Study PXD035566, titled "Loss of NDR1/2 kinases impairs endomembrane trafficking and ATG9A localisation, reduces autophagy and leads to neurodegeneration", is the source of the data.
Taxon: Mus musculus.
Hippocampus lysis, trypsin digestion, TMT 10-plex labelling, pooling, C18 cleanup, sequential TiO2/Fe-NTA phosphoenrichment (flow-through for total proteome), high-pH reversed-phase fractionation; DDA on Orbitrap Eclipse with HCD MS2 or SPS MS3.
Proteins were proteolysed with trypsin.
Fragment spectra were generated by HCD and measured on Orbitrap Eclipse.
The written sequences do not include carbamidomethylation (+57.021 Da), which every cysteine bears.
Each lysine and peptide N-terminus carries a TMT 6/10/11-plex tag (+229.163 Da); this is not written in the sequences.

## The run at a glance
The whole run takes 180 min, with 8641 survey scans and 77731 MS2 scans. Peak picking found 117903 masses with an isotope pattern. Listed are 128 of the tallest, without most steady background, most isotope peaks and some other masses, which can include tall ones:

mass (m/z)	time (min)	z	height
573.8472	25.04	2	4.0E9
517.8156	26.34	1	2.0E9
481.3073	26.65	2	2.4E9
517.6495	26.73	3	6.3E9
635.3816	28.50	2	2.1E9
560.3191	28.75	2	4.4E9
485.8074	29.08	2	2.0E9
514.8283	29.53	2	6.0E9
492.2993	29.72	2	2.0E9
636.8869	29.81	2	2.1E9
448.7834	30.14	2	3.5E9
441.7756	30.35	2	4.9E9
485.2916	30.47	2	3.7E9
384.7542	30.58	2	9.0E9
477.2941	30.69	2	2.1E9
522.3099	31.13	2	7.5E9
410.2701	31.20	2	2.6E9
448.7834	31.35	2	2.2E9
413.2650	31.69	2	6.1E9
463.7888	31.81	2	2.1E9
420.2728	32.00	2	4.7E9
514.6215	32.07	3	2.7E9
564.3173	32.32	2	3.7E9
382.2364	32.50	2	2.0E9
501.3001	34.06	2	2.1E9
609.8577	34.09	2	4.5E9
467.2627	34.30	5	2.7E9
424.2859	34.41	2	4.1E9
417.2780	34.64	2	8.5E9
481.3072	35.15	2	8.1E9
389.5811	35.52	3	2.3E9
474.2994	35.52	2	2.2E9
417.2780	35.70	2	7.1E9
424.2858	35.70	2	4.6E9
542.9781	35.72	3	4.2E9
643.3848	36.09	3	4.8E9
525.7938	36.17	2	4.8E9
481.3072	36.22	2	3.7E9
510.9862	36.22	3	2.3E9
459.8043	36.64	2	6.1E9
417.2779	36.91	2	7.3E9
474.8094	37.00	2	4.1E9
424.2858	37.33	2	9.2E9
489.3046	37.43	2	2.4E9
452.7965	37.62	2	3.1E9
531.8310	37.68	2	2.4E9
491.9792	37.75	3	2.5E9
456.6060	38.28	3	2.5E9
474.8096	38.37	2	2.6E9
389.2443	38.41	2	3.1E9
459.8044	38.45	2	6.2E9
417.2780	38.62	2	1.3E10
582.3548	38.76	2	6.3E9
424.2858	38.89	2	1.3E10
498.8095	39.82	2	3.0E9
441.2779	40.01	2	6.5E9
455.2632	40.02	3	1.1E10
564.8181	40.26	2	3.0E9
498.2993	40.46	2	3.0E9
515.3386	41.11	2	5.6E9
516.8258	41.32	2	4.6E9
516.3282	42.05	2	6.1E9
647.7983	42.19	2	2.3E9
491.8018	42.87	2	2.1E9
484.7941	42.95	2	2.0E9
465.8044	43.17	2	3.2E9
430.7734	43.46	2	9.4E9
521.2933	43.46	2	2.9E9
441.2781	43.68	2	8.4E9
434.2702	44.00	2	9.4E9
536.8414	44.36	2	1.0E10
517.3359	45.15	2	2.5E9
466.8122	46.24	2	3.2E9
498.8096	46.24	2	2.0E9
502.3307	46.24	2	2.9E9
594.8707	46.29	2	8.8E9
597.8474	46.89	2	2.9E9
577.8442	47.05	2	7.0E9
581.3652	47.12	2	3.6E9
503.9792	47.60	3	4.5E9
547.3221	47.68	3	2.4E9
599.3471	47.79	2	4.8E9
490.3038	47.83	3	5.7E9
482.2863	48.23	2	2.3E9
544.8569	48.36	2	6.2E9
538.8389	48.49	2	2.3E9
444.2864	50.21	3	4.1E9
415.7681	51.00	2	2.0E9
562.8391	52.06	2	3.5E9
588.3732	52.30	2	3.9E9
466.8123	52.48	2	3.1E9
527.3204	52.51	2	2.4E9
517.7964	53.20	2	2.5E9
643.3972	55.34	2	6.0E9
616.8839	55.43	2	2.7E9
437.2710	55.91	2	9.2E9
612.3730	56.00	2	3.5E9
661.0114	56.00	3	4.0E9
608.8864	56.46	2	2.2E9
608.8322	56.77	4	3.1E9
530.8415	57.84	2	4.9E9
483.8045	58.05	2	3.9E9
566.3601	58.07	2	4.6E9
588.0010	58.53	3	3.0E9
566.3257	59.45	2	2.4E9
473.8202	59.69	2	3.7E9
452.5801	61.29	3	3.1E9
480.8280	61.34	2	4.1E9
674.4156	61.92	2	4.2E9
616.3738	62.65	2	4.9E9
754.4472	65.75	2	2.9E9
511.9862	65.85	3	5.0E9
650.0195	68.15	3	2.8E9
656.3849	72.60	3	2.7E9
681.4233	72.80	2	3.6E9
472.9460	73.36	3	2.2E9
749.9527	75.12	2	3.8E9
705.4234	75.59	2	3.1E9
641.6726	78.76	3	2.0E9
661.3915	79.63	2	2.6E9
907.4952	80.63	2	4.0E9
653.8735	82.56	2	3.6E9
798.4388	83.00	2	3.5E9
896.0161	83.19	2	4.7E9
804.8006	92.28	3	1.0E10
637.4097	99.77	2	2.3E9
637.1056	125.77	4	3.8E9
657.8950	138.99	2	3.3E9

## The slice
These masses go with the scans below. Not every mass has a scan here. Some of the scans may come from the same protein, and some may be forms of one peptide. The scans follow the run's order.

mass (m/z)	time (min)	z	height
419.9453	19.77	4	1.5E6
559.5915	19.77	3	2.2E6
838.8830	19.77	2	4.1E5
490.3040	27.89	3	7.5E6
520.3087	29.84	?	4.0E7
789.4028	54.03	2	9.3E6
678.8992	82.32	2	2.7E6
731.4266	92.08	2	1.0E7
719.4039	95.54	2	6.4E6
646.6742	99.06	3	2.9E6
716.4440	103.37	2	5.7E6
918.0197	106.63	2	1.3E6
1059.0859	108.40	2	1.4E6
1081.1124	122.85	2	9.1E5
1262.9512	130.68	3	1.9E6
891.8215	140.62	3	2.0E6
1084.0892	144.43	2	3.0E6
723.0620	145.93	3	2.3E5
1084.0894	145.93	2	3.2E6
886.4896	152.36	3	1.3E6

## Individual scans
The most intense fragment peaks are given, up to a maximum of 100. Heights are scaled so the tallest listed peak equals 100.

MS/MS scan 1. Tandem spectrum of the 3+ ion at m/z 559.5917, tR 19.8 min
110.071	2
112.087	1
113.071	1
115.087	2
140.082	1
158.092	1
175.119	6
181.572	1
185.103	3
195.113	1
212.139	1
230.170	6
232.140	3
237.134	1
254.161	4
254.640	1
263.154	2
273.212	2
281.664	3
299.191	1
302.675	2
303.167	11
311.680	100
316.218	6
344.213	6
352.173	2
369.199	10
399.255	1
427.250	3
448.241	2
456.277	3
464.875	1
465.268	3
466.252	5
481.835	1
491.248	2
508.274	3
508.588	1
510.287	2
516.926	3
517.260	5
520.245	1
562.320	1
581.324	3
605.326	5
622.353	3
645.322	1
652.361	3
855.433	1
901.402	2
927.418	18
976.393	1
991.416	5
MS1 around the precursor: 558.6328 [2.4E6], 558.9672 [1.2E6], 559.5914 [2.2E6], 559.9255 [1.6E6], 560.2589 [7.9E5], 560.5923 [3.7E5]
Assigned peaks:
* 175.119 = y1
* 232.140 = y2
* 369.199 = y3
* 185.103 = y3++
* 263.154 = y4++
* 622.353 = y5
* 311.680 = y5++
* 520.245 = y9++
* 344.213 = b1
* 491.248 = b2
* 158.092 = y1-NH3
* 352.173 = y3-NH3
* 508.274 = y4-NH3
* 254.640 = y4-NH3++
* 605.326 = y5-NH3
* 303.167 = y5-NH3++
* 427.250 = b2-CH4SO
* 645.322 = b4-CH4SO
* 991.416 = b7-CH4SO
* 316.218 = a1
* 254.161 = internal PR
* 448.241 = internal PRHG
* 110.071 = imm H
* 112.087 = imm R-NH3
* 230.170 = tag ion
Best match: NM[Oxidation]M[Oxidation]AACDPRHGR - 0.99
Source protein: Tubulin beta-2B chain (Tubb2b, Q9CWF2) (or a close relative)

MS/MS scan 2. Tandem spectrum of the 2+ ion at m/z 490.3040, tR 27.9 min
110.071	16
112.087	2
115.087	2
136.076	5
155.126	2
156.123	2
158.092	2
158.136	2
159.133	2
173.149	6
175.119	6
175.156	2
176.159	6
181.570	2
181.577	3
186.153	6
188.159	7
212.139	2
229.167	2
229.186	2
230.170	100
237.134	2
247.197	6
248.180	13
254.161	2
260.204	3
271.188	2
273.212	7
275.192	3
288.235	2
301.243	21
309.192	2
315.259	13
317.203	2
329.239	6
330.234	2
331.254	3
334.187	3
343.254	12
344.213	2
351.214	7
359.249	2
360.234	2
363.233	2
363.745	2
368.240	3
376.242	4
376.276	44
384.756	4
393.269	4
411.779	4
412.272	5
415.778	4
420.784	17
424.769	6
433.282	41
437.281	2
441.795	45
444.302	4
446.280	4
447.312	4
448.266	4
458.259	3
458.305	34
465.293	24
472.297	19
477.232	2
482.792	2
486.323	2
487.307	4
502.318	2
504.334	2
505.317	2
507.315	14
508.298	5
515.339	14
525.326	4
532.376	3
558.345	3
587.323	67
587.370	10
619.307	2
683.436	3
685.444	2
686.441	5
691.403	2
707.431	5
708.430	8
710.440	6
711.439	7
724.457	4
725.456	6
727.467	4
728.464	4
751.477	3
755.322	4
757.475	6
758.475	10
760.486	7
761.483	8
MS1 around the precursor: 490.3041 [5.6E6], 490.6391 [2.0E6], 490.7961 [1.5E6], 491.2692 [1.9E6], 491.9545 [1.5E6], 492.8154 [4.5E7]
Assigned peaks:
* 175.119 = y1
* 525.326 = y4
* 708.430 = b5
* 158.092 = y1-NH3
* 254.161 = y2-H2O
* 507.315 = y4-H2O
* 508.298 = y4-NH3
* 691.403 = b5-NH3
* 330.234 = a2
* 112.087 = imm R-NH3
* 230.170 = tag ion
Best match: GAPPRPR - 0.35
Source protein: Uncharacterized protein (Gm3625, Q3T9W8), if the peptide is right

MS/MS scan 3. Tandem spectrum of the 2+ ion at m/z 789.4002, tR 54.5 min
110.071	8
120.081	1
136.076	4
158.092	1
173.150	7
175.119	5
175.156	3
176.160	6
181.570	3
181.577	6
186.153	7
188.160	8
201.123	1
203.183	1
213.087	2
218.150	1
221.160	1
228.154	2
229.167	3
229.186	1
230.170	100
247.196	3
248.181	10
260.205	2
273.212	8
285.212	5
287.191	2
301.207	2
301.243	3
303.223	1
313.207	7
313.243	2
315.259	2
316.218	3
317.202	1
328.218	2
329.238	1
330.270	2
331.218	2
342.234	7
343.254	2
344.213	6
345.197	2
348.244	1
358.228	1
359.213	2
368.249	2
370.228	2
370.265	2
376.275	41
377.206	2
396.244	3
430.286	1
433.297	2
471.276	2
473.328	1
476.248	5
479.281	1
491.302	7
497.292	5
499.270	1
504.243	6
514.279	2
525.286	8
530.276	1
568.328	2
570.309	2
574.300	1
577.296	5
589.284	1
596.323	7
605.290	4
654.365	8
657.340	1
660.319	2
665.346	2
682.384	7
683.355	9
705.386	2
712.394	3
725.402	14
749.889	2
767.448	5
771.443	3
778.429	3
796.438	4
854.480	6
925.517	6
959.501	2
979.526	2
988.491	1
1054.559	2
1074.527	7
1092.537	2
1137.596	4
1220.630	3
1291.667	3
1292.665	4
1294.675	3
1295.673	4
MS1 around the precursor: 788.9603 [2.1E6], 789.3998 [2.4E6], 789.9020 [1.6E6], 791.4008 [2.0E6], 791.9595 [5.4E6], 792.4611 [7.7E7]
Assigned peaks:
* 376.275 = y1
* 491.302 = y2
* 654.365 = y3
* 767.448 = y4
* 854.480 = y5
* 925.517 = y6
* 1054.559 = y7
* 377.206 = b1
* 1137.596 = y8-CH4SO
* 589.284 = b3-CH4SO
* 660.319 = b4-CH4SO
* 136.076 = imm Y
* 230.170 = tag ion
Best match: M[Oxidation]M[Oxidation]EASLYDK - 0.99
Source protein: Dedicator of cytokinesis protein 4 (Dock4, P59764)

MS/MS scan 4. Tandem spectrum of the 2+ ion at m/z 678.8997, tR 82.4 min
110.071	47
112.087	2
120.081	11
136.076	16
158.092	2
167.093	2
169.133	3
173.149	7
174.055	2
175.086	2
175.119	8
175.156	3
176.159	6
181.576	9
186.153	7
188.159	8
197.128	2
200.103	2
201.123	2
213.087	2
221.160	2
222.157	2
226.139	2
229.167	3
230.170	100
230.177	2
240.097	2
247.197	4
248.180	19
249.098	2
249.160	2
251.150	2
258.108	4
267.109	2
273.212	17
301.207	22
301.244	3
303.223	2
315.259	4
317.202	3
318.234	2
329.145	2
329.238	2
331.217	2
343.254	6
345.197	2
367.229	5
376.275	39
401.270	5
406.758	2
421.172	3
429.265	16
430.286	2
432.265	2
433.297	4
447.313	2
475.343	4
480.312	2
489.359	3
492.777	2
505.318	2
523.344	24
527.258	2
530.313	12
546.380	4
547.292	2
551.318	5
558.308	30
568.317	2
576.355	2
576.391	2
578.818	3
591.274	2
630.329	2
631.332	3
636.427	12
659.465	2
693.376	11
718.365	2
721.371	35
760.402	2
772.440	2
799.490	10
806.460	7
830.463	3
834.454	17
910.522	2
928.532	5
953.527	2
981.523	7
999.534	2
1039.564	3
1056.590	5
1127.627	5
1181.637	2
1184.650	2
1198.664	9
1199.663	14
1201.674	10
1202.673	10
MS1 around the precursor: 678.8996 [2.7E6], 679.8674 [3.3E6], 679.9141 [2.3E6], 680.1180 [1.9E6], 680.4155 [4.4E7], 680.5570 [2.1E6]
Assigned peaks:
* 376.275 = y1
* 523.344 = y2
* 636.427 = y3
* 799.490 = y4
* 928.532 = y5
* 1056.590 = y6
* 301.207 = b1
* 429.265 = b2
* 558.308 = b3
* 721.371 = b4
* 834.454 = b5
* 981.523 = b6
* 910.522 = y5-H2O
* 1039.564 = y6-NH3
* 273.212 = a1
* 401.270 = a2
* 530.313 = a3
* 693.376 = a4
* 806.460 = a5
* 953.527 = a6
* 421.172 = internal QEY
* 120.081 = imm F
* 136.076 = imm Y
* 230.170 = tag ion
Best match: AQEYIFK - 0.99
Source protein: Dedicator of cytokinesis protein 4 (Dock4, P59764)

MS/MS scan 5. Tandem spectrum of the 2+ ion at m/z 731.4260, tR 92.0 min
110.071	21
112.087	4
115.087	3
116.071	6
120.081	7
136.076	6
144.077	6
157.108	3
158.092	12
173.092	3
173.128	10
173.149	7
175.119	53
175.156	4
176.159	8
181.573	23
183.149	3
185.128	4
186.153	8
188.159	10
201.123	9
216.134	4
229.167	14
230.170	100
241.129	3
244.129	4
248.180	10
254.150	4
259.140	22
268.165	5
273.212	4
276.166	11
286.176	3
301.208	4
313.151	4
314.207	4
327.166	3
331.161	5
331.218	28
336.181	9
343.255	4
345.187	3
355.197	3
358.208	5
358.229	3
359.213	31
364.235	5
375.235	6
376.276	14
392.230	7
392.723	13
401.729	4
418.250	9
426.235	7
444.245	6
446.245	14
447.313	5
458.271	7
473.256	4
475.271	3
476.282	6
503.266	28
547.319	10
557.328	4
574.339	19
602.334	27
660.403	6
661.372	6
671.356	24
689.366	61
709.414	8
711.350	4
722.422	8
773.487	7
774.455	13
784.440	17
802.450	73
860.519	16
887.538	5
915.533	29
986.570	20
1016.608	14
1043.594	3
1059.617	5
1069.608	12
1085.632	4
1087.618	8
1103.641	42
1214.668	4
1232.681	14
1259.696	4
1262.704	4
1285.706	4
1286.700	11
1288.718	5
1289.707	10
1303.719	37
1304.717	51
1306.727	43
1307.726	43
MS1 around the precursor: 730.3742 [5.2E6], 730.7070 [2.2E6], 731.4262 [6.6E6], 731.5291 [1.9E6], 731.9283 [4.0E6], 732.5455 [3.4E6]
Assigned peaks:
* 175.119 = y1
* 276.166 = y2
* 375.235 = y3
* 476.282 = y4
* 547.319 = y5
* 660.403 = y6
* 773.487 = y7
* 860.519 = y8
* 1016.608 = y10
* 1103.641 = y11
* 359.213 = b1
* 446.245 = b2
* 503.266 = b3
* 602.334 = b4
* 689.366 = b5
* 802.450 = b6
* 915.533 = b7
* 986.570 = b8
* 1087.618 = b9
* 157.108 = y1-H2O
* 158.092 = y1-NH3
* 259.140 = y2-NH3
* 358.208 = y3-NH3
* 458.271 = y4-H2O
* 1085.632 = y11-H2O
* 671.356 = b5-H2O
* 784.440 = b6-H2O
* 1069.608 = b9-H2O
* 331.218 = a1
* 418.250 = a2
* 475.271 = a3
* 574.339 = a4
* 661.372 = a5
* 774.455 = a6
* 887.538 = a7
* 1059.617 = a9
* 722.422 = precursor-H2O++
* 173.092 = internal AT
* 173.128 = internal SL-CO
* 185.128 = internal IA
* 201.123 = internal SL
* 244.129 = internal SGV
* 268.165 = internal IAT-H2O
* 286.176 = internal IAT
* 314.207 = internal SLI
* 331.161 = internal SGVS
* 112.087 = imm R-NH3
* 230.170 = tag ion
Best match: ESGVSLIATVTR - 0.99
Source protein: Dedicator of cytokinesis protein 4 (Dock4, P59764)

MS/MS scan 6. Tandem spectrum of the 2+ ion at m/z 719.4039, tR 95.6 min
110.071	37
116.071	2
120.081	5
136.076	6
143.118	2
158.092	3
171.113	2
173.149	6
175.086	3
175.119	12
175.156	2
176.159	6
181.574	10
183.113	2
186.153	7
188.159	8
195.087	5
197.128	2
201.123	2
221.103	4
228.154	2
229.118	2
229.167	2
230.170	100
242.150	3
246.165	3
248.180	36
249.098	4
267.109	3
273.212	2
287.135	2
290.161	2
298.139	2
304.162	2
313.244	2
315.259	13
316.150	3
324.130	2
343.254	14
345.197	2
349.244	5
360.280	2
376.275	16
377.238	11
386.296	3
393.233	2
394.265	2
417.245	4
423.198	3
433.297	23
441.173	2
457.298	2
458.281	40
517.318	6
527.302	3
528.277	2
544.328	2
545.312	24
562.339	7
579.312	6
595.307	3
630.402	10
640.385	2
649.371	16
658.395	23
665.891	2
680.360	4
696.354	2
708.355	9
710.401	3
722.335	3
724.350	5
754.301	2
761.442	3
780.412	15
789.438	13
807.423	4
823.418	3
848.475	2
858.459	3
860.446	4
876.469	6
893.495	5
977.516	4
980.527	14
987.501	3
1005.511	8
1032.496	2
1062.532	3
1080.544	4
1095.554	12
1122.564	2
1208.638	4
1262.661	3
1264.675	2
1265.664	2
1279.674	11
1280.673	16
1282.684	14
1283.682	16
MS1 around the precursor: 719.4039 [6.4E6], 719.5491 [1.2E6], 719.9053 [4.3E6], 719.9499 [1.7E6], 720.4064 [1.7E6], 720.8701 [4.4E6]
Assigned peaks:
* 376.275 = y1
* 433.297 = y2
* 562.339 = y3
* 649.371 = y4
* 780.412 = y5
* 893.495 = y6
* 980.527 = y7
* 1095.554 = y8
* 343.254 = b1
* 458.281 = b2
* 545.312 = b3
* 658.395 = b4
* 789.438 = b5
* 876.469 = b6
* 1005.511 = b7
* 1062.532 = b8
* 544.328 = y3-H2O
* 527.302 = b3-H2O
* 640.385 = b4-H2O
* 858.459 = b6-H2O
* 987.501 = b7-H2O
* 315.259 = a1
* 517.318 = a3
* 630.402 = a4
* 761.442 = a5
* 848.475 = a6
* 977.516 = a7
* 710.401 = precursor-H2O++
* 298.139 = internal DSL-H2O
* 316.150 = internal DSL
* 230.170 = tag ion
Best match: LDSLMSEGK - 0.99
Source protein: Dedicator of cytokinesis protein 4 (Dock4, P59764)

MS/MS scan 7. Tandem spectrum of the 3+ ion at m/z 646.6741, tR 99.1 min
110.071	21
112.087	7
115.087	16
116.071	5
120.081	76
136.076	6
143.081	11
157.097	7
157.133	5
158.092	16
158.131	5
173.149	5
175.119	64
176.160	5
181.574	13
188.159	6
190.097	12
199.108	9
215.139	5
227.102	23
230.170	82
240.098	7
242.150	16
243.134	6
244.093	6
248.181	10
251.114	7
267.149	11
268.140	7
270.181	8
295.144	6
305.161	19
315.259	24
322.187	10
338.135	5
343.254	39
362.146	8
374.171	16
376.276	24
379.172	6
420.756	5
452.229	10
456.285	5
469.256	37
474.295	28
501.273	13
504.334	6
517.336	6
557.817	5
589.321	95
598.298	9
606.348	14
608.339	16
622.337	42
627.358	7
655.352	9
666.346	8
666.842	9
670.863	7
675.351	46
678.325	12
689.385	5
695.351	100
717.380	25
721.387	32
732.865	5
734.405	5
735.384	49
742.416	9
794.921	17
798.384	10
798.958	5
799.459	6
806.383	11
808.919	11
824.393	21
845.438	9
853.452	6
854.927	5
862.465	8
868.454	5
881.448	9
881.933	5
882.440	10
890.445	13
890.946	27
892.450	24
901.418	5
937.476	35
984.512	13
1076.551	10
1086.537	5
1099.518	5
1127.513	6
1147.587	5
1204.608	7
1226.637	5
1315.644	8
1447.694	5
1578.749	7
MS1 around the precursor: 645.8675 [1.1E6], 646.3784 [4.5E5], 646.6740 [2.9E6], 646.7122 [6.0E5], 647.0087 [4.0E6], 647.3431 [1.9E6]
Assigned peaks:
* 175.119 = y1
* 322.187 = y2
* 469.256 = y3
* 598.298 = y4
* 695.351 = y5
* 824.393 = y6
* 937.476 = y7
* 675.351 = y10++
* 732.865 = y11++
* 798.384 = y12++
* 343.254 = b1
* 474.295 = b2
* 589.321 = b3
* 717.380 = b4
* 845.438 = b5
* 501.273 = b6++
* 557.817 = b7++
* 622.337 = b8++
* 670.863 = b9++
* 735.384 = b10++
* 808.919 = b11++
* 158.092 = y1-NH3
* 305.161 = y2-NH3
* 452.229 = y3-NH3
* 678.325 = y5-NH3
* 806.383 = y6-H2O
* 1076.551 = y8-NH3
* 1204.608 = y9-NH3
* 666.346 = y10-H2O++
* 666.842 = y10-NH3++
* 1447.694 = y11-NH3
* 1578.749 = y12-NH3
* 456.285 = b2-H2O
* 984.512 = b6-NH3
* 1226.637 = b8-NH3
* 315.259 = a1
* 689.385 = a4
* 199.108 = internal EP-CO
* 215.139 = internal LE-CO
* 227.102 = internal EP
* 243.134 = internal LE
* 244.093 = internal DQ
* 267.149 = internal FF-CO
* 295.144 = internal FF
* 374.171 = internal PEF
* 112.087 = imm R-NH3
* 120.081 = imm F
* 230.170 = tag ion
Best match: IMDQQRLEPEFFR - 0.99
Source protein: Dedicator of cytokinesis protein 4 (Dock4, P59764)

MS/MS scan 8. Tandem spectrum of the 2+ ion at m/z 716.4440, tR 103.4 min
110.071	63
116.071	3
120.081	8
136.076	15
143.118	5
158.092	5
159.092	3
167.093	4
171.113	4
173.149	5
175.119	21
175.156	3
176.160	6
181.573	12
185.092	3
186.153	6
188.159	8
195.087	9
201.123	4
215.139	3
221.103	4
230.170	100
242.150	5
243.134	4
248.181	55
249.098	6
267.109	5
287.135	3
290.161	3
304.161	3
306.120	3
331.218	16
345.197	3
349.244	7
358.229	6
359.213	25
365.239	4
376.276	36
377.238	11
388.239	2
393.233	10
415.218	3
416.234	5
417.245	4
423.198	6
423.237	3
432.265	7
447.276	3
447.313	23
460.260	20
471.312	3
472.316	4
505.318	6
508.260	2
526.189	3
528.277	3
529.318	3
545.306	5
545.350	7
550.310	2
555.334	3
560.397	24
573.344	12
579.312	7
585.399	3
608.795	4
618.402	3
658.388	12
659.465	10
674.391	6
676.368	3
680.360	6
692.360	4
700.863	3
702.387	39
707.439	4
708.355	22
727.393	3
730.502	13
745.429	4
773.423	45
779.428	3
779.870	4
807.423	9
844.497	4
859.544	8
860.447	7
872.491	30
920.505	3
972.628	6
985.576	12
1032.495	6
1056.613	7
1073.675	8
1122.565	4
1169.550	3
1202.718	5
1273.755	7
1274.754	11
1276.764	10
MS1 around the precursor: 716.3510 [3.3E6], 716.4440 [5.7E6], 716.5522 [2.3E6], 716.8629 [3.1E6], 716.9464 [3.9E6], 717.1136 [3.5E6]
Assigned peaks:
* 376.276 = y1
* 447.313 = y2
* 560.397 = y3
* 659.465 = y4
* 730.502 = y5
* 859.544 = y6
* 972.628 = y7
* 1073.675 = y8
* 359.213 = b1
* 460.260 = b2
* 573.344 = b3
* 702.387 = b4
* 773.423 = b5
* 872.491 = b6
* 985.576 = b7
* 1056.613 = b8
* 555.334 = b3-H2O
* 331.218 = a1
* 432.265 = a2
* 545.350 = a3
* 674.391 = a4
* 745.429 = a5
* 844.497 = a6
* 707.439 = precursor-H2O++
* 415.218 = internal TLEA
* 230.170 = tag ion
Best match: ETLEAVLAK - 0.99
Source protein: L-fucose kinase (Fcsk, Q7TMC8)

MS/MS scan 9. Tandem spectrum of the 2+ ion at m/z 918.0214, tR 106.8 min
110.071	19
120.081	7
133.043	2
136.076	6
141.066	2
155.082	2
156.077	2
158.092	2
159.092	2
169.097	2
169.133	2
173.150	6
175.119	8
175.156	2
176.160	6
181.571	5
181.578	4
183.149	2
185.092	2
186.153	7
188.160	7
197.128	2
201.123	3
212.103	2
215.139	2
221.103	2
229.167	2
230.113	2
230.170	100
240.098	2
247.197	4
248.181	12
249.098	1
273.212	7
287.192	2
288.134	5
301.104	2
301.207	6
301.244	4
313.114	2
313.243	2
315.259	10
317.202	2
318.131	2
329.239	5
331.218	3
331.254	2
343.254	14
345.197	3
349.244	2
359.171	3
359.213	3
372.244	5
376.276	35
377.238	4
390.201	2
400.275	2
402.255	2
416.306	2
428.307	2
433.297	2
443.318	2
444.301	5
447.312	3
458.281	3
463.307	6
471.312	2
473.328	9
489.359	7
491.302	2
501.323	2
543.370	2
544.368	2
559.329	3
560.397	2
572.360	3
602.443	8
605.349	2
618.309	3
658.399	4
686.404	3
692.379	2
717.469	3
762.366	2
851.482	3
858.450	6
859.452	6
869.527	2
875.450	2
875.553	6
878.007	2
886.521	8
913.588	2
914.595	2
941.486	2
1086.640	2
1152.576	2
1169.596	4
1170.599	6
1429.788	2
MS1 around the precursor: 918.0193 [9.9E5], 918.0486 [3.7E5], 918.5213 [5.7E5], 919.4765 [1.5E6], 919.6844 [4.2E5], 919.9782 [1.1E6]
Assigned peaks:
* 376.276 = y1
* 489.359 = y2
* 602.443 = y3
* 717.469 = y4
* 343.254 = b1
* 444.301 = b2
* 572.360 = b3
* 686.404 = b4
* 858.450 = b6
* 913.588 = y6-CH4SO
* 941.486 = b7-CH4SO
* 1169.596 = b9-CH4SO
* 315.259 = a1
* 416.306 = a2
* 544.368 = a3
* 230.170 = tag ion
* 859.452 = b6 13C
* 914.595 = y6-CH4SO 13C
Best match: LTQNGDM[Oxidation]LDLLK - 0.99
Source protein: Dedicator of cytokinesis protein 4 (Dock4, P59764)

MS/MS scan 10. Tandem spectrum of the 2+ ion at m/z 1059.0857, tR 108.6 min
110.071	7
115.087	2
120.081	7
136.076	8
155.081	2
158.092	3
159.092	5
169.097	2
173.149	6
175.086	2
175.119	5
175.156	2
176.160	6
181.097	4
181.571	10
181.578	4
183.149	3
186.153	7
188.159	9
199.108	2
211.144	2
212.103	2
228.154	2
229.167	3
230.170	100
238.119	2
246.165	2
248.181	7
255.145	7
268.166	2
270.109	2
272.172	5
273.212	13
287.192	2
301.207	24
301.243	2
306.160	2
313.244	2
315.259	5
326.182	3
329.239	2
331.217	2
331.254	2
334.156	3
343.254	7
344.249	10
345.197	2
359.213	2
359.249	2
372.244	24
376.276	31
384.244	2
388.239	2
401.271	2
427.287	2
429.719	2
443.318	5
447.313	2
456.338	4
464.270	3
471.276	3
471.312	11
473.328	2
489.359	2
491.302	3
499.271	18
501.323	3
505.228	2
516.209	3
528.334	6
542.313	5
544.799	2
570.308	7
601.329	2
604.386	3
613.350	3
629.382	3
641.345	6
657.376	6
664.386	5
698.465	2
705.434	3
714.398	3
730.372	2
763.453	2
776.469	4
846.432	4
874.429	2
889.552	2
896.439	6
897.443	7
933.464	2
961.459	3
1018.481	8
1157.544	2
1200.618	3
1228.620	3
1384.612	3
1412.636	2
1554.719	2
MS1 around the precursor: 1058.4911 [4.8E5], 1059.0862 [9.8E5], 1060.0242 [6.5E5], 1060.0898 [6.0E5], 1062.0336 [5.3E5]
Assigned peaks:
* 376.276 = y1
* 491.302 = y2
* 604.386 = y3
* 705.434 = y4
* 776.469 = y5
* 889.552 = y6
* 301.207 = b1
* 372.244 = b2
* 471.312 = b3
* 528.334 = b4
* 657.376 = b5
* 714.398 = b6
* 874.429 = b7
* 961.459 = b8
* 1018.481 = b9
* 1228.620 = b11
* 359.249 = y1-NH3
* 273.212 = a1
* 344.249 = a2
* 443.318 = a3
* 629.382 = a5
* 846.432 = a7
* 933.464 = a8
* 1200.618 = a11
* 268.166 = internal GPL
* 230.170 = tag ion
Best match: AAVGEGCSGPLLATLDK - 0.99
Source protein: L-fucose kinase (Fcsk, Q7TMC8)

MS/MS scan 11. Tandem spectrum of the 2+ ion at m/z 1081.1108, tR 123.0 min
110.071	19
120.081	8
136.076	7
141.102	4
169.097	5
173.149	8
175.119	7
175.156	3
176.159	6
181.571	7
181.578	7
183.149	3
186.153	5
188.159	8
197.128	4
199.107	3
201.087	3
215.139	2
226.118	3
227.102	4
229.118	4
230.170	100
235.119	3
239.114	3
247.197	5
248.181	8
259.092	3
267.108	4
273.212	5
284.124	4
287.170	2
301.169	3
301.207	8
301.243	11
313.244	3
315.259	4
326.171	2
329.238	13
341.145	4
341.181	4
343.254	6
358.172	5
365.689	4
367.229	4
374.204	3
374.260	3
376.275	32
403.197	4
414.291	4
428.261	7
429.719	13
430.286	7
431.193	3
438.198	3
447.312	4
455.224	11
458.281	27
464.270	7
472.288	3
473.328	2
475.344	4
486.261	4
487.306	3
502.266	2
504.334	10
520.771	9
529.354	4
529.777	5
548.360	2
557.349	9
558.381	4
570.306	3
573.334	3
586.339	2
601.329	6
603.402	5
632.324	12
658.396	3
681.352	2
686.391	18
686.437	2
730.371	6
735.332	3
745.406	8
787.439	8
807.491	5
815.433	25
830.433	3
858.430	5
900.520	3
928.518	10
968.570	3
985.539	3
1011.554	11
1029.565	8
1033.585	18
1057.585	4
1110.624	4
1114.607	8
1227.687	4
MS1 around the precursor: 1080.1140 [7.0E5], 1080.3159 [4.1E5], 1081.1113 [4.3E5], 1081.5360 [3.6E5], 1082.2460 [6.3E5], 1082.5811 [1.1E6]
Assigned peaks:
* 376.275 = y1
* 504.334 = y2
* 603.402 = y3
* 807.491 = y5
* 1033.585 = y7
* 329.238 = b1
* 458.281 = b2
* 557.349 = b3
* 686.391 = b4
* 815.433 = b5
* 928.518 = b6
* 1029.565 = b7
* 487.306 = y2-NH3
* 1011.554 = b7-H2O
* 1110.624 = b8-H2O
* 301.243 = a1
* 430.286 = a2
* 529.354 = a3
* 658.396 = a4
* 787.439 = a5
* 900.520 = a6
* 284.124 = internal PEG
* 326.171 = internal VPE
* 431.193 = internal PEGF
* 120.081 = imm F
* 230.170 = tag ion
Best match: VEVEEITVPEGFVQK - 0.99
Source protein: L-fucose kinase (Fcsk, Q7TMC8)

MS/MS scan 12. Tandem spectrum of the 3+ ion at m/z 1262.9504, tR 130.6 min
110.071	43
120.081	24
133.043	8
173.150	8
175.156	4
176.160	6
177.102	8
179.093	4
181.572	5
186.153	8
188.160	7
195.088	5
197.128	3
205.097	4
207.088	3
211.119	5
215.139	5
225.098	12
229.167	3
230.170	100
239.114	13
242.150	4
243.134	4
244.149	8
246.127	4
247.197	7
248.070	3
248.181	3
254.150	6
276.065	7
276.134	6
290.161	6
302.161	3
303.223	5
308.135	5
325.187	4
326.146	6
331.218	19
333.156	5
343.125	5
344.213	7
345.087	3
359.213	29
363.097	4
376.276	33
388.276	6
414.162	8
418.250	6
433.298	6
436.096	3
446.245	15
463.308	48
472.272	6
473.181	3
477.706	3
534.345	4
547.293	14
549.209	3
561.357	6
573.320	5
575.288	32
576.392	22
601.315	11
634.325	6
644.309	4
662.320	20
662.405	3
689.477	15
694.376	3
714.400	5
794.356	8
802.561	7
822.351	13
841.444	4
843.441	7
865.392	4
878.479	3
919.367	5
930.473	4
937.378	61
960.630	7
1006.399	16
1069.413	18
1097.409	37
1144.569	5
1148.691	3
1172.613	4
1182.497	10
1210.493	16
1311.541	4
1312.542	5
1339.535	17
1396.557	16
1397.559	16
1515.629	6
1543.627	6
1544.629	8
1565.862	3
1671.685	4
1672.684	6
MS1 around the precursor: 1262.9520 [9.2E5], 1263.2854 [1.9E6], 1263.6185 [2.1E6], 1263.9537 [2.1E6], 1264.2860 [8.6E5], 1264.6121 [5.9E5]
Assigned peaks:
* 376.276 = y1
* 463.308 = y2
* 576.392 = y3
* 689.477 = y4
* 802.561 = y5
* 960.630 = y7
* 1148.691 = y9
* 359.213 = b1
* 446.245 = b2
* 575.288 = b3
* 662.320 = b4
* 822.351 = b5
* 937.378 = b6
* 1097.409 = b7
* 1210.493 = b8
* 1339.535 = b9
* 1396.557 = b10
* 1543.627 = b11
* 1671.685 = b12
* 644.309 = b4-H2O
* 919.367 = b6-H2O
* 331.218 = a1
* 418.250 = a2
* 547.293 = a3
* 634.325 = a4
* 794.356 = a5
* 1069.413 = a7
* 1182.497 = a8
* 1311.541 = a9
* 1515.629 = a11
* 177.102 = internal GF-CO
* 197.128 = internal LT-H2O
* 205.097 = internal GF
* 207.088 = internal HS-H2O
* 211.119 = internal TH-CO
* 215.139 = internal LT
* 225.098 = internal HS
* 239.114 = internal TH
* 242.150 = internal QL
* 243.134 = internal LQ[Deamidated]
* 248.070 = internal SC
* 276.065 = internal CD
* 276.134 = internal FQ
* 308.135 = internal THS-H2O
* 326.146 = internal THS
* 333.156 = internal GFQ
* 345.087 = internal SCD-H2O
* 363.097 = internal SCD
* 436.096 = internal CDC
* 110.071 = imm H
* 120.081 = imm F
* 133.043 = imm C(cam)
* 230.170 = tag ion
* 1312.542 = a9 13C
* 1397.559 = b10 13C
* 1544.629 = b11 13C
* 1672.684 = b12 13C
Best match: ESESCDCLQ[Deamidated]GFQLTHSLGGGTGSGMGTLLISK - 0.99
Source protein: Tubulin beta-2B chain (Tubb2b, Q9CWF2) (or a close relative)

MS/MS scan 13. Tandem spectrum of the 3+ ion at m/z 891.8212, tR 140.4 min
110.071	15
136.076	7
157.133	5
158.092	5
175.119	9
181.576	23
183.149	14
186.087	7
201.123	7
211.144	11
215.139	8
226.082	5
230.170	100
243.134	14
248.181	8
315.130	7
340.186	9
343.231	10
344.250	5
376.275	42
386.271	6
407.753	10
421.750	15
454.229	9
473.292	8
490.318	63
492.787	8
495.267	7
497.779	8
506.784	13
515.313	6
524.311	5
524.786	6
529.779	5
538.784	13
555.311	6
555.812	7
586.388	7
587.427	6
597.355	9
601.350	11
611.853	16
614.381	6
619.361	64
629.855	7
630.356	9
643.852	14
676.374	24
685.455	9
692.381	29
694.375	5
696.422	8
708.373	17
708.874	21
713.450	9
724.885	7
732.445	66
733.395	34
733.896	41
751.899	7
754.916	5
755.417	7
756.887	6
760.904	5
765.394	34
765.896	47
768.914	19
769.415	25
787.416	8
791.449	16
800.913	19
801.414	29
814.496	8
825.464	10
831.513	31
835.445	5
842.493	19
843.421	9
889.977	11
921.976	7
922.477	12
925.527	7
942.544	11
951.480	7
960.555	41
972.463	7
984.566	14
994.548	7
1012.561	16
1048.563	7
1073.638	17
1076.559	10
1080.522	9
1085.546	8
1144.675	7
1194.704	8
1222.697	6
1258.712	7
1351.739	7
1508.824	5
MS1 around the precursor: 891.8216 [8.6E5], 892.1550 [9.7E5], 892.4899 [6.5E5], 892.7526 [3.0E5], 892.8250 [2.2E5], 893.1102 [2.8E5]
Assigned peaks:
* 376.275 = y1
* 490.318 = y2
* 619.361 = y3
* 732.445 = y4
* 831.513 = y5
* 960.555 = y6
* 1073.638 = y7
* 1144.675 = y8
* 1258.712 = y9
* 386.271 = b1
* 515.313 = b2
* 614.381 = b3
* 713.450 = b4
* 842.493 = b5
* 421.750 = b5++
* 495.267 = b6++
* 1076.559 = b7
* 538.784 = b7++
* 643.852 = b9++
* 708.373 = b10++
* 765.394 = b11++
* 800.913 = b12++
* 921.976 = b14++
* 473.292 = y2-NH3
* 601.350 = y3-H2O
* 942.544 = y6-H2O
* 597.355 = b3-NH3
* 696.422 = b4-NH3
* 825.464 = b5-NH3
* 925.527 = b6-CH4SO
* 1012.561 = b7-CH4SO
* 529.779 = b7-H2O++
* 1222.697 = b9-CH4SO
* 1351.739 = b10-CH4SO
* 756.887 = b11-NH3++
* 586.388 = a3
* 685.455 = a4
* 814.496 = a5
* 1048.563 = a7
* 158.092 = internal NA-CO
* 183.149 = internal PL-CO
* 186.087 = internal NA
* 211.144 = internal PL
* 215.139 = internal LE-CO
* 243.134 = internal LE
* 315.130 = internal ENA
* 340.186 = internal PLE
* 454.229 = internal PLEN
* 230.170 = tag ion
* 708.874 = b10++ 13C
* 765.896 = b11++ 13C
* 801.414 = b12++ 13C
* 922.477 = b14++ 13C
Best match: REVVEM[Oxidation]SPLENAIEVLENK - 0.99
Source protein: Dedicator of cytokinesis protein 4 (Dock4, P59764)

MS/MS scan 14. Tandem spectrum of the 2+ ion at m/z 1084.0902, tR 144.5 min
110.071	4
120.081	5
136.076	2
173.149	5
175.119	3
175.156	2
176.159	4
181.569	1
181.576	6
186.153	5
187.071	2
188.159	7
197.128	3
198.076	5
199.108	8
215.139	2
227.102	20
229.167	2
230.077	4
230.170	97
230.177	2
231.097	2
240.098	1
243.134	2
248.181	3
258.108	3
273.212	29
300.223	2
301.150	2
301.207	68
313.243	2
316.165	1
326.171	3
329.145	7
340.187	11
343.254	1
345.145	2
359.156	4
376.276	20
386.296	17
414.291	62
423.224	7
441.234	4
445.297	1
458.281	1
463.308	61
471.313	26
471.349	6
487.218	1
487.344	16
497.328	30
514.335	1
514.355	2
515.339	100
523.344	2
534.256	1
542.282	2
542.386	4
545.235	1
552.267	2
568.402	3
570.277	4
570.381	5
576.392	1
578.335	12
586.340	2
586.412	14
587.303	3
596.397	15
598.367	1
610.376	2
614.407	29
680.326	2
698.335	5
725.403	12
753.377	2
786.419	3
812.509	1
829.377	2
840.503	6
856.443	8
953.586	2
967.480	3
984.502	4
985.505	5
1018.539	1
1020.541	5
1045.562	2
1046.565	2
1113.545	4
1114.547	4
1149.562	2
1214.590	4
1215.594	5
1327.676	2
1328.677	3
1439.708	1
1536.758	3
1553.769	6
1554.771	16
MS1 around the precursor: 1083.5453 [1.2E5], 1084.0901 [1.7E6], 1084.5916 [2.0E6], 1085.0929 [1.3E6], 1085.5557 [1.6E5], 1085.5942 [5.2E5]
Assigned peaks:
* 376.276 = y1
* 463.308 = y2
* 578.335 = y3
* 725.403 = y4
* 856.443 = y5
* 984.502 = y6
* 1113.545 = y7
* 1214.590 = y8
* 1327.676 = y9
* 1553.769 = y11
* 301.207 = b1
* 414.291 = b2
* 515.339 = b3
* 614.407 = b4
* 840.503 = b6
* 953.586 = b7
* 445.297 = y2-H2O
* 967.480 = y6-NH3
* 1536.758 = y11-NH3
* 497.328 = b3-H2O
* 596.397 = b4-H2O
* 273.212 = a1
* 386.296 = a2
* 487.344 = a3
* 586.412 = a4
* 812.509 = a6
* 197.128 = internal VP
* 199.108 = internal PE-CO
* 215.139 = internal LT
* 227.102 = internal PE
* 231.097 = internal TQ[Deamidated]
* 243.134 = internal EL
* 258.108 = internal Q[Deamidated]Q
* 326.171 = internal VPE
* 340.187 = internal PEL
* 359.156 = internal TQ[Deamidated]Q
* 441.234 = internal PELT
* 570.277 = internal PELTQ[Deamidated]
* 698.335 = internal PELTQ[Deamidated]Q
* 120.081 = imm F
* 230.170 = tag ion
* 985.505 = y6 13C
* 1114.547 = y7 13C
* 1215.594 = y8 13C
* 1328.677 = y9 13C
Best match: ALTVPELTQ[Deamidated]QMFDSK - 0.98
Source protein: Tubulin beta-2B chain (Tubb2b, Q9CWF2) (or a close relative)

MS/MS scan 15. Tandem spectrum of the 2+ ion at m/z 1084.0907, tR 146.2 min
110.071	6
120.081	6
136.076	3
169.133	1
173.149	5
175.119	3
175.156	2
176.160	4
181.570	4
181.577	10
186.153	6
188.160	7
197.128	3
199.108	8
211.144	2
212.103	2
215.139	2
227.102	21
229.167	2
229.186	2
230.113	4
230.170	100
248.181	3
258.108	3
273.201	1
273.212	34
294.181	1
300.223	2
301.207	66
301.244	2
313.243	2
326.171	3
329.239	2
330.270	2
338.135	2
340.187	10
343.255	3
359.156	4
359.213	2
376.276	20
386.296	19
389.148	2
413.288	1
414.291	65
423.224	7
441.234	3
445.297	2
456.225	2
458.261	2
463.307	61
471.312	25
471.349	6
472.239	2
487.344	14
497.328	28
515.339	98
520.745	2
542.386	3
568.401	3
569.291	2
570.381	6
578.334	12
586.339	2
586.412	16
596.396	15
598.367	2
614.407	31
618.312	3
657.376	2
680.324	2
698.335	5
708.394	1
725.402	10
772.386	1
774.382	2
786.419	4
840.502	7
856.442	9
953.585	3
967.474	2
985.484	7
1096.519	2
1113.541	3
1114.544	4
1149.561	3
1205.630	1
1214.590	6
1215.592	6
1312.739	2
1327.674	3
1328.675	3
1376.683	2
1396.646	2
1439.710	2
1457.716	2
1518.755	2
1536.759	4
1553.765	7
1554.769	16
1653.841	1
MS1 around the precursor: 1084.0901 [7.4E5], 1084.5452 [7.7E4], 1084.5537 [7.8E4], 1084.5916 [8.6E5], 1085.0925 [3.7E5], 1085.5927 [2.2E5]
The same precursor as scan 14, but 2 min later. A modification may sit on another residue here, which would move the fragments between the two sites. Recurring here: that scan's y2, y3, y4, y5, y7, y8, y9 and y11.
Assigned peaks:
* 376.276 = y1
* 463.307 = y2
* 578.334 = y3
* 725.402 = y4
* 856.442 = y5
* 985.484 = y6
* 1113.541 = y7
* 1214.590 = y8
* 1327.674 = y9
* 1553.765 = y11
* 301.207 = b1
* 414.291 = b2
* 515.339 = b3
* 614.407 = b4
* 840.502 = b6
* 953.585 = b7
* 445.297 = y2-H2O
* 967.474 = y6-H2O
* 1096.519 = y7-NH3
* 497.328 = b3-H2O
* 596.396 = b4-H2O
* 273.212 = a1
* 386.296 = a2
* 487.344 = a3
* 586.412 = a4
* 169.133 = internal VP-CO
* 197.128 = internal VP
* 199.108 = internal PE-CO
* 212.103 = internal TQ-H2O
* 215.139 = internal LT
* 227.102 = internal PE
* 230.113 = internal TQ
* 258.108 = internal QQ[Deamidated]
* 326.171 = internal VPE
* 340.187 = internal PEL
* 359.156 = internal TQQ[Deamidated]
* 389.148 = internal QQ[Deamidated]M
* 441.234 = internal PELT
* 472.239 = internal ELTQ
* 569.291 = internal PELTQ
* 698.335 = internal PELTQQ[Deamidated]
* 120.081 = imm F
* 230.170 = tag ion
* 1114.544 = y7 13C
* 1215.592 = y8 13C
* 1328.675 = y9 13C
Best match: ALTVPELTQQ[Deamidated]MFDSK - 0.98
Source protein: Tubulin beta-2B chain (Tubb2b, Q9CWF2) (or a close relative)

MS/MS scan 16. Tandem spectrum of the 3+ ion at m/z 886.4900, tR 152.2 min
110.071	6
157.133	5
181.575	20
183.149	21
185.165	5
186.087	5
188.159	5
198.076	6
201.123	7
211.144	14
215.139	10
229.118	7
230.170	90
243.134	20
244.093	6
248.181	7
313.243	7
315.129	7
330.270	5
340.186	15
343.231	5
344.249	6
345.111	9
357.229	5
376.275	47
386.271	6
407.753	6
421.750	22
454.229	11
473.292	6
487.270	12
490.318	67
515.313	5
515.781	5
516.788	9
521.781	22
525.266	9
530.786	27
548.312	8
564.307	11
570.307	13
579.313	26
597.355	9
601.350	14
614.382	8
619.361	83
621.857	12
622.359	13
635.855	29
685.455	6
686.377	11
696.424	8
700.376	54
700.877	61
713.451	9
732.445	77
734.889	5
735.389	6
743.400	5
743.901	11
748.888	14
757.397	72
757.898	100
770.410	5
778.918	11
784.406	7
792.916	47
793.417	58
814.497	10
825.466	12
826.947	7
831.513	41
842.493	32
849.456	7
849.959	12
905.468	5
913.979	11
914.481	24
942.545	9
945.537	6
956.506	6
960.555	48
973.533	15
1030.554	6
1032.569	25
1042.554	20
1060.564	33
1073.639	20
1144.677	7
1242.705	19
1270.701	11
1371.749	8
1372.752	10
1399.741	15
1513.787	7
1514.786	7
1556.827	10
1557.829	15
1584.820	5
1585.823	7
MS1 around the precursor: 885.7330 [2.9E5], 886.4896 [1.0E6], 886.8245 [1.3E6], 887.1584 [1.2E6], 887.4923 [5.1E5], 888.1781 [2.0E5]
Against scan 13, the neutral mass is about 15.99 Da lighter. Shared peaks include scan 13's y1, y2, y3, y4, y5, y6, y7 and y8. Moved by the same mass, divided by the ion's charge: scan 13's b6++ to 487.270, b7 to 1060.564, b7++ to 530.786, b9++ to 635.855, b10++ to 700.376.
Assigned peaks:
* 376.275 = y1
* 490.318 = y2
* 619.361 = y3
* 732.445 = y4
* 831.513 = y5
* 960.555 = y6
* 1073.639 = y7
* 1144.677 = y8
* 386.271 = b1
* 515.313 = b2
* 614.382 = b3
* 713.451 = b4
* 357.229 = b4++
* 842.493 = b5
* 421.750 = b5++
* 973.533 = b6
* 487.270 = b6++
* 1060.564 = b7
* 530.786 = b7++
* 579.313 = b8++
* 1270.701 = b9
* 635.855 = b9++
* 1399.741 = b10
* 700.376 = b10++
* 1513.787 = b11
* 757.397 = b11++
* 1584.820 = b12
* 792.916 = b12++
* 849.456 = b13++
* 913.979 = b14++
* 473.292 = y2-NH3
* 601.350 = y3-H2O
* 942.545 = y6-H2O
* 597.355 = b3-NH3
* 696.424 = b4-NH3
* 825.466 = b5-NH3
* 956.506 = b6-NH3
* 1042.554 = b7-H2O
* 521.781 = b7-H2O++
* 570.307 = b8-H2O++
* 748.888 = b11-NH3++
* 784.406 = b12-NH3++
* 905.468 = b14-NH3++
* 685.455 = a4
* 814.497 = a5
* 945.537 = a6
* 1032.569 = a7
* 1242.705 = a9
* 1371.749 = a10
* 1556.827 = a12
* 183.149 = internal PL-CO
* 186.087 = internal NA
* 201.123 = internal EV-CO
* 211.144 = internal PL
* 215.139 = internal LE-CO
* 229.118 = internal EV
* 243.134 = internal LE
* 244.093 = internal EN
* 315.129 = internal ENA
* 340.186 = internal PLE
* 454.229 = internal PLEN
* 525.266 = internal PLENA
* 230.170 = tag ion
* 700.877 = b10++ 13C
* 757.898 = b11++ 13C
* 793.417 = b12++ 13C
* 849.959 = b13++ 13C
* 914.481 = b14++ 13C
* 1372.752 = a10 13C
* 1514.786 = b11 13C
* 1557.829 = a12 13C
* 1585.823 = b12 13C
Best match: REVVEMSPLENAIEVLENK - 0.99
Source protein: Dedicator of cytokinesis protein 4 (Dock4, P59764)

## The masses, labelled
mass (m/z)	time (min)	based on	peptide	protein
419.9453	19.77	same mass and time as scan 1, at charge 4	NM[Oxidation]M[Oxidation]AACDPRHGR	Tubb2b (or a close relative)
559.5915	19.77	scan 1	NM[Oxidation]M[Oxidation]AACDPRHGR	Tubb2b (or a close relative)
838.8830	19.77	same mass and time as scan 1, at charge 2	NM[Oxidation]M[Oxidation]AACDPRHGR	Tubb2b (or a close relative)
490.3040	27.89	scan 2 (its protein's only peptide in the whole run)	GAPPRPR (only a guess)	Uncharacterized protein (Q3T9W8), if the peptide is right (rests on one peptide)
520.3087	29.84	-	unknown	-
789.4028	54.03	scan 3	M[Oxidation]M[Oxidation]EASLYDK	Dock4
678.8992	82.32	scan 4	AQEYIFK	Dock4
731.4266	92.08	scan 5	ESGVSLIATVTR	Dock4
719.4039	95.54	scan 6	LDSLMSEGK	Dock4
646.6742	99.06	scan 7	IMDQQRLEPEFFR	Dock4
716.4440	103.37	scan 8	ETLEAVLAK	Fcsk
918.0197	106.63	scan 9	LTQNGDM[Oxidation]LDLLK	Dock4
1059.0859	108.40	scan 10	AAVGEGCSGPLLATLDK	Fcsk
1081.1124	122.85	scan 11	VEVEEITVPEGFVQK	Fcsk
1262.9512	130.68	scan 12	ESESCDCLQ[Deamidated]GFQLTHSLGGGTGSGMGTLLISK	Tubb2b (or a close relative)
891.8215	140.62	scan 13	REVVEM[Oxidation]SPLENAIEVLENK	Dock4
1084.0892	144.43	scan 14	ALTVPELTQ[Deamidated]QMFDSK	Tubb2b (or a close relative)
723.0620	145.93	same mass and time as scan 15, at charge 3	ALTVPELTQQ[Deamidated]MFDSK	Tubb2b (or a close relative)
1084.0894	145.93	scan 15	ALTVPELTQQ[Deamidated]MFDSK	Tubb2b (or a close relative)
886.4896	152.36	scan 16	REVVEMSPLENAIEVLENK	Dock4

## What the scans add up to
- Scans 1, 12, 14 and 15: 3 peptides of Tubulin beta-2B chain (Tubb2b, Q9CWF2). These scans cover residues 123-154 and 283-309 of its 445 residues. Each could also come from a close relative.
- Scans 3, 4, 5, 6, 7, 9, 13 and 16: 7 peptides of Dedicator of cytokinesis protein 4 (Dock4, P59764). These scans cover residues 578-589, 704-710, 1114-1122, 1155-1166, 1306-1327 and 1470-1488 of its 1978 residues.
- Scans 8, 10 and 11: 3 peptides of L-fucose kinase (Fcsk, Q7TMC8). These scans cover residues 576-592, 908-922 and 1041-1049 of its 1090 residues.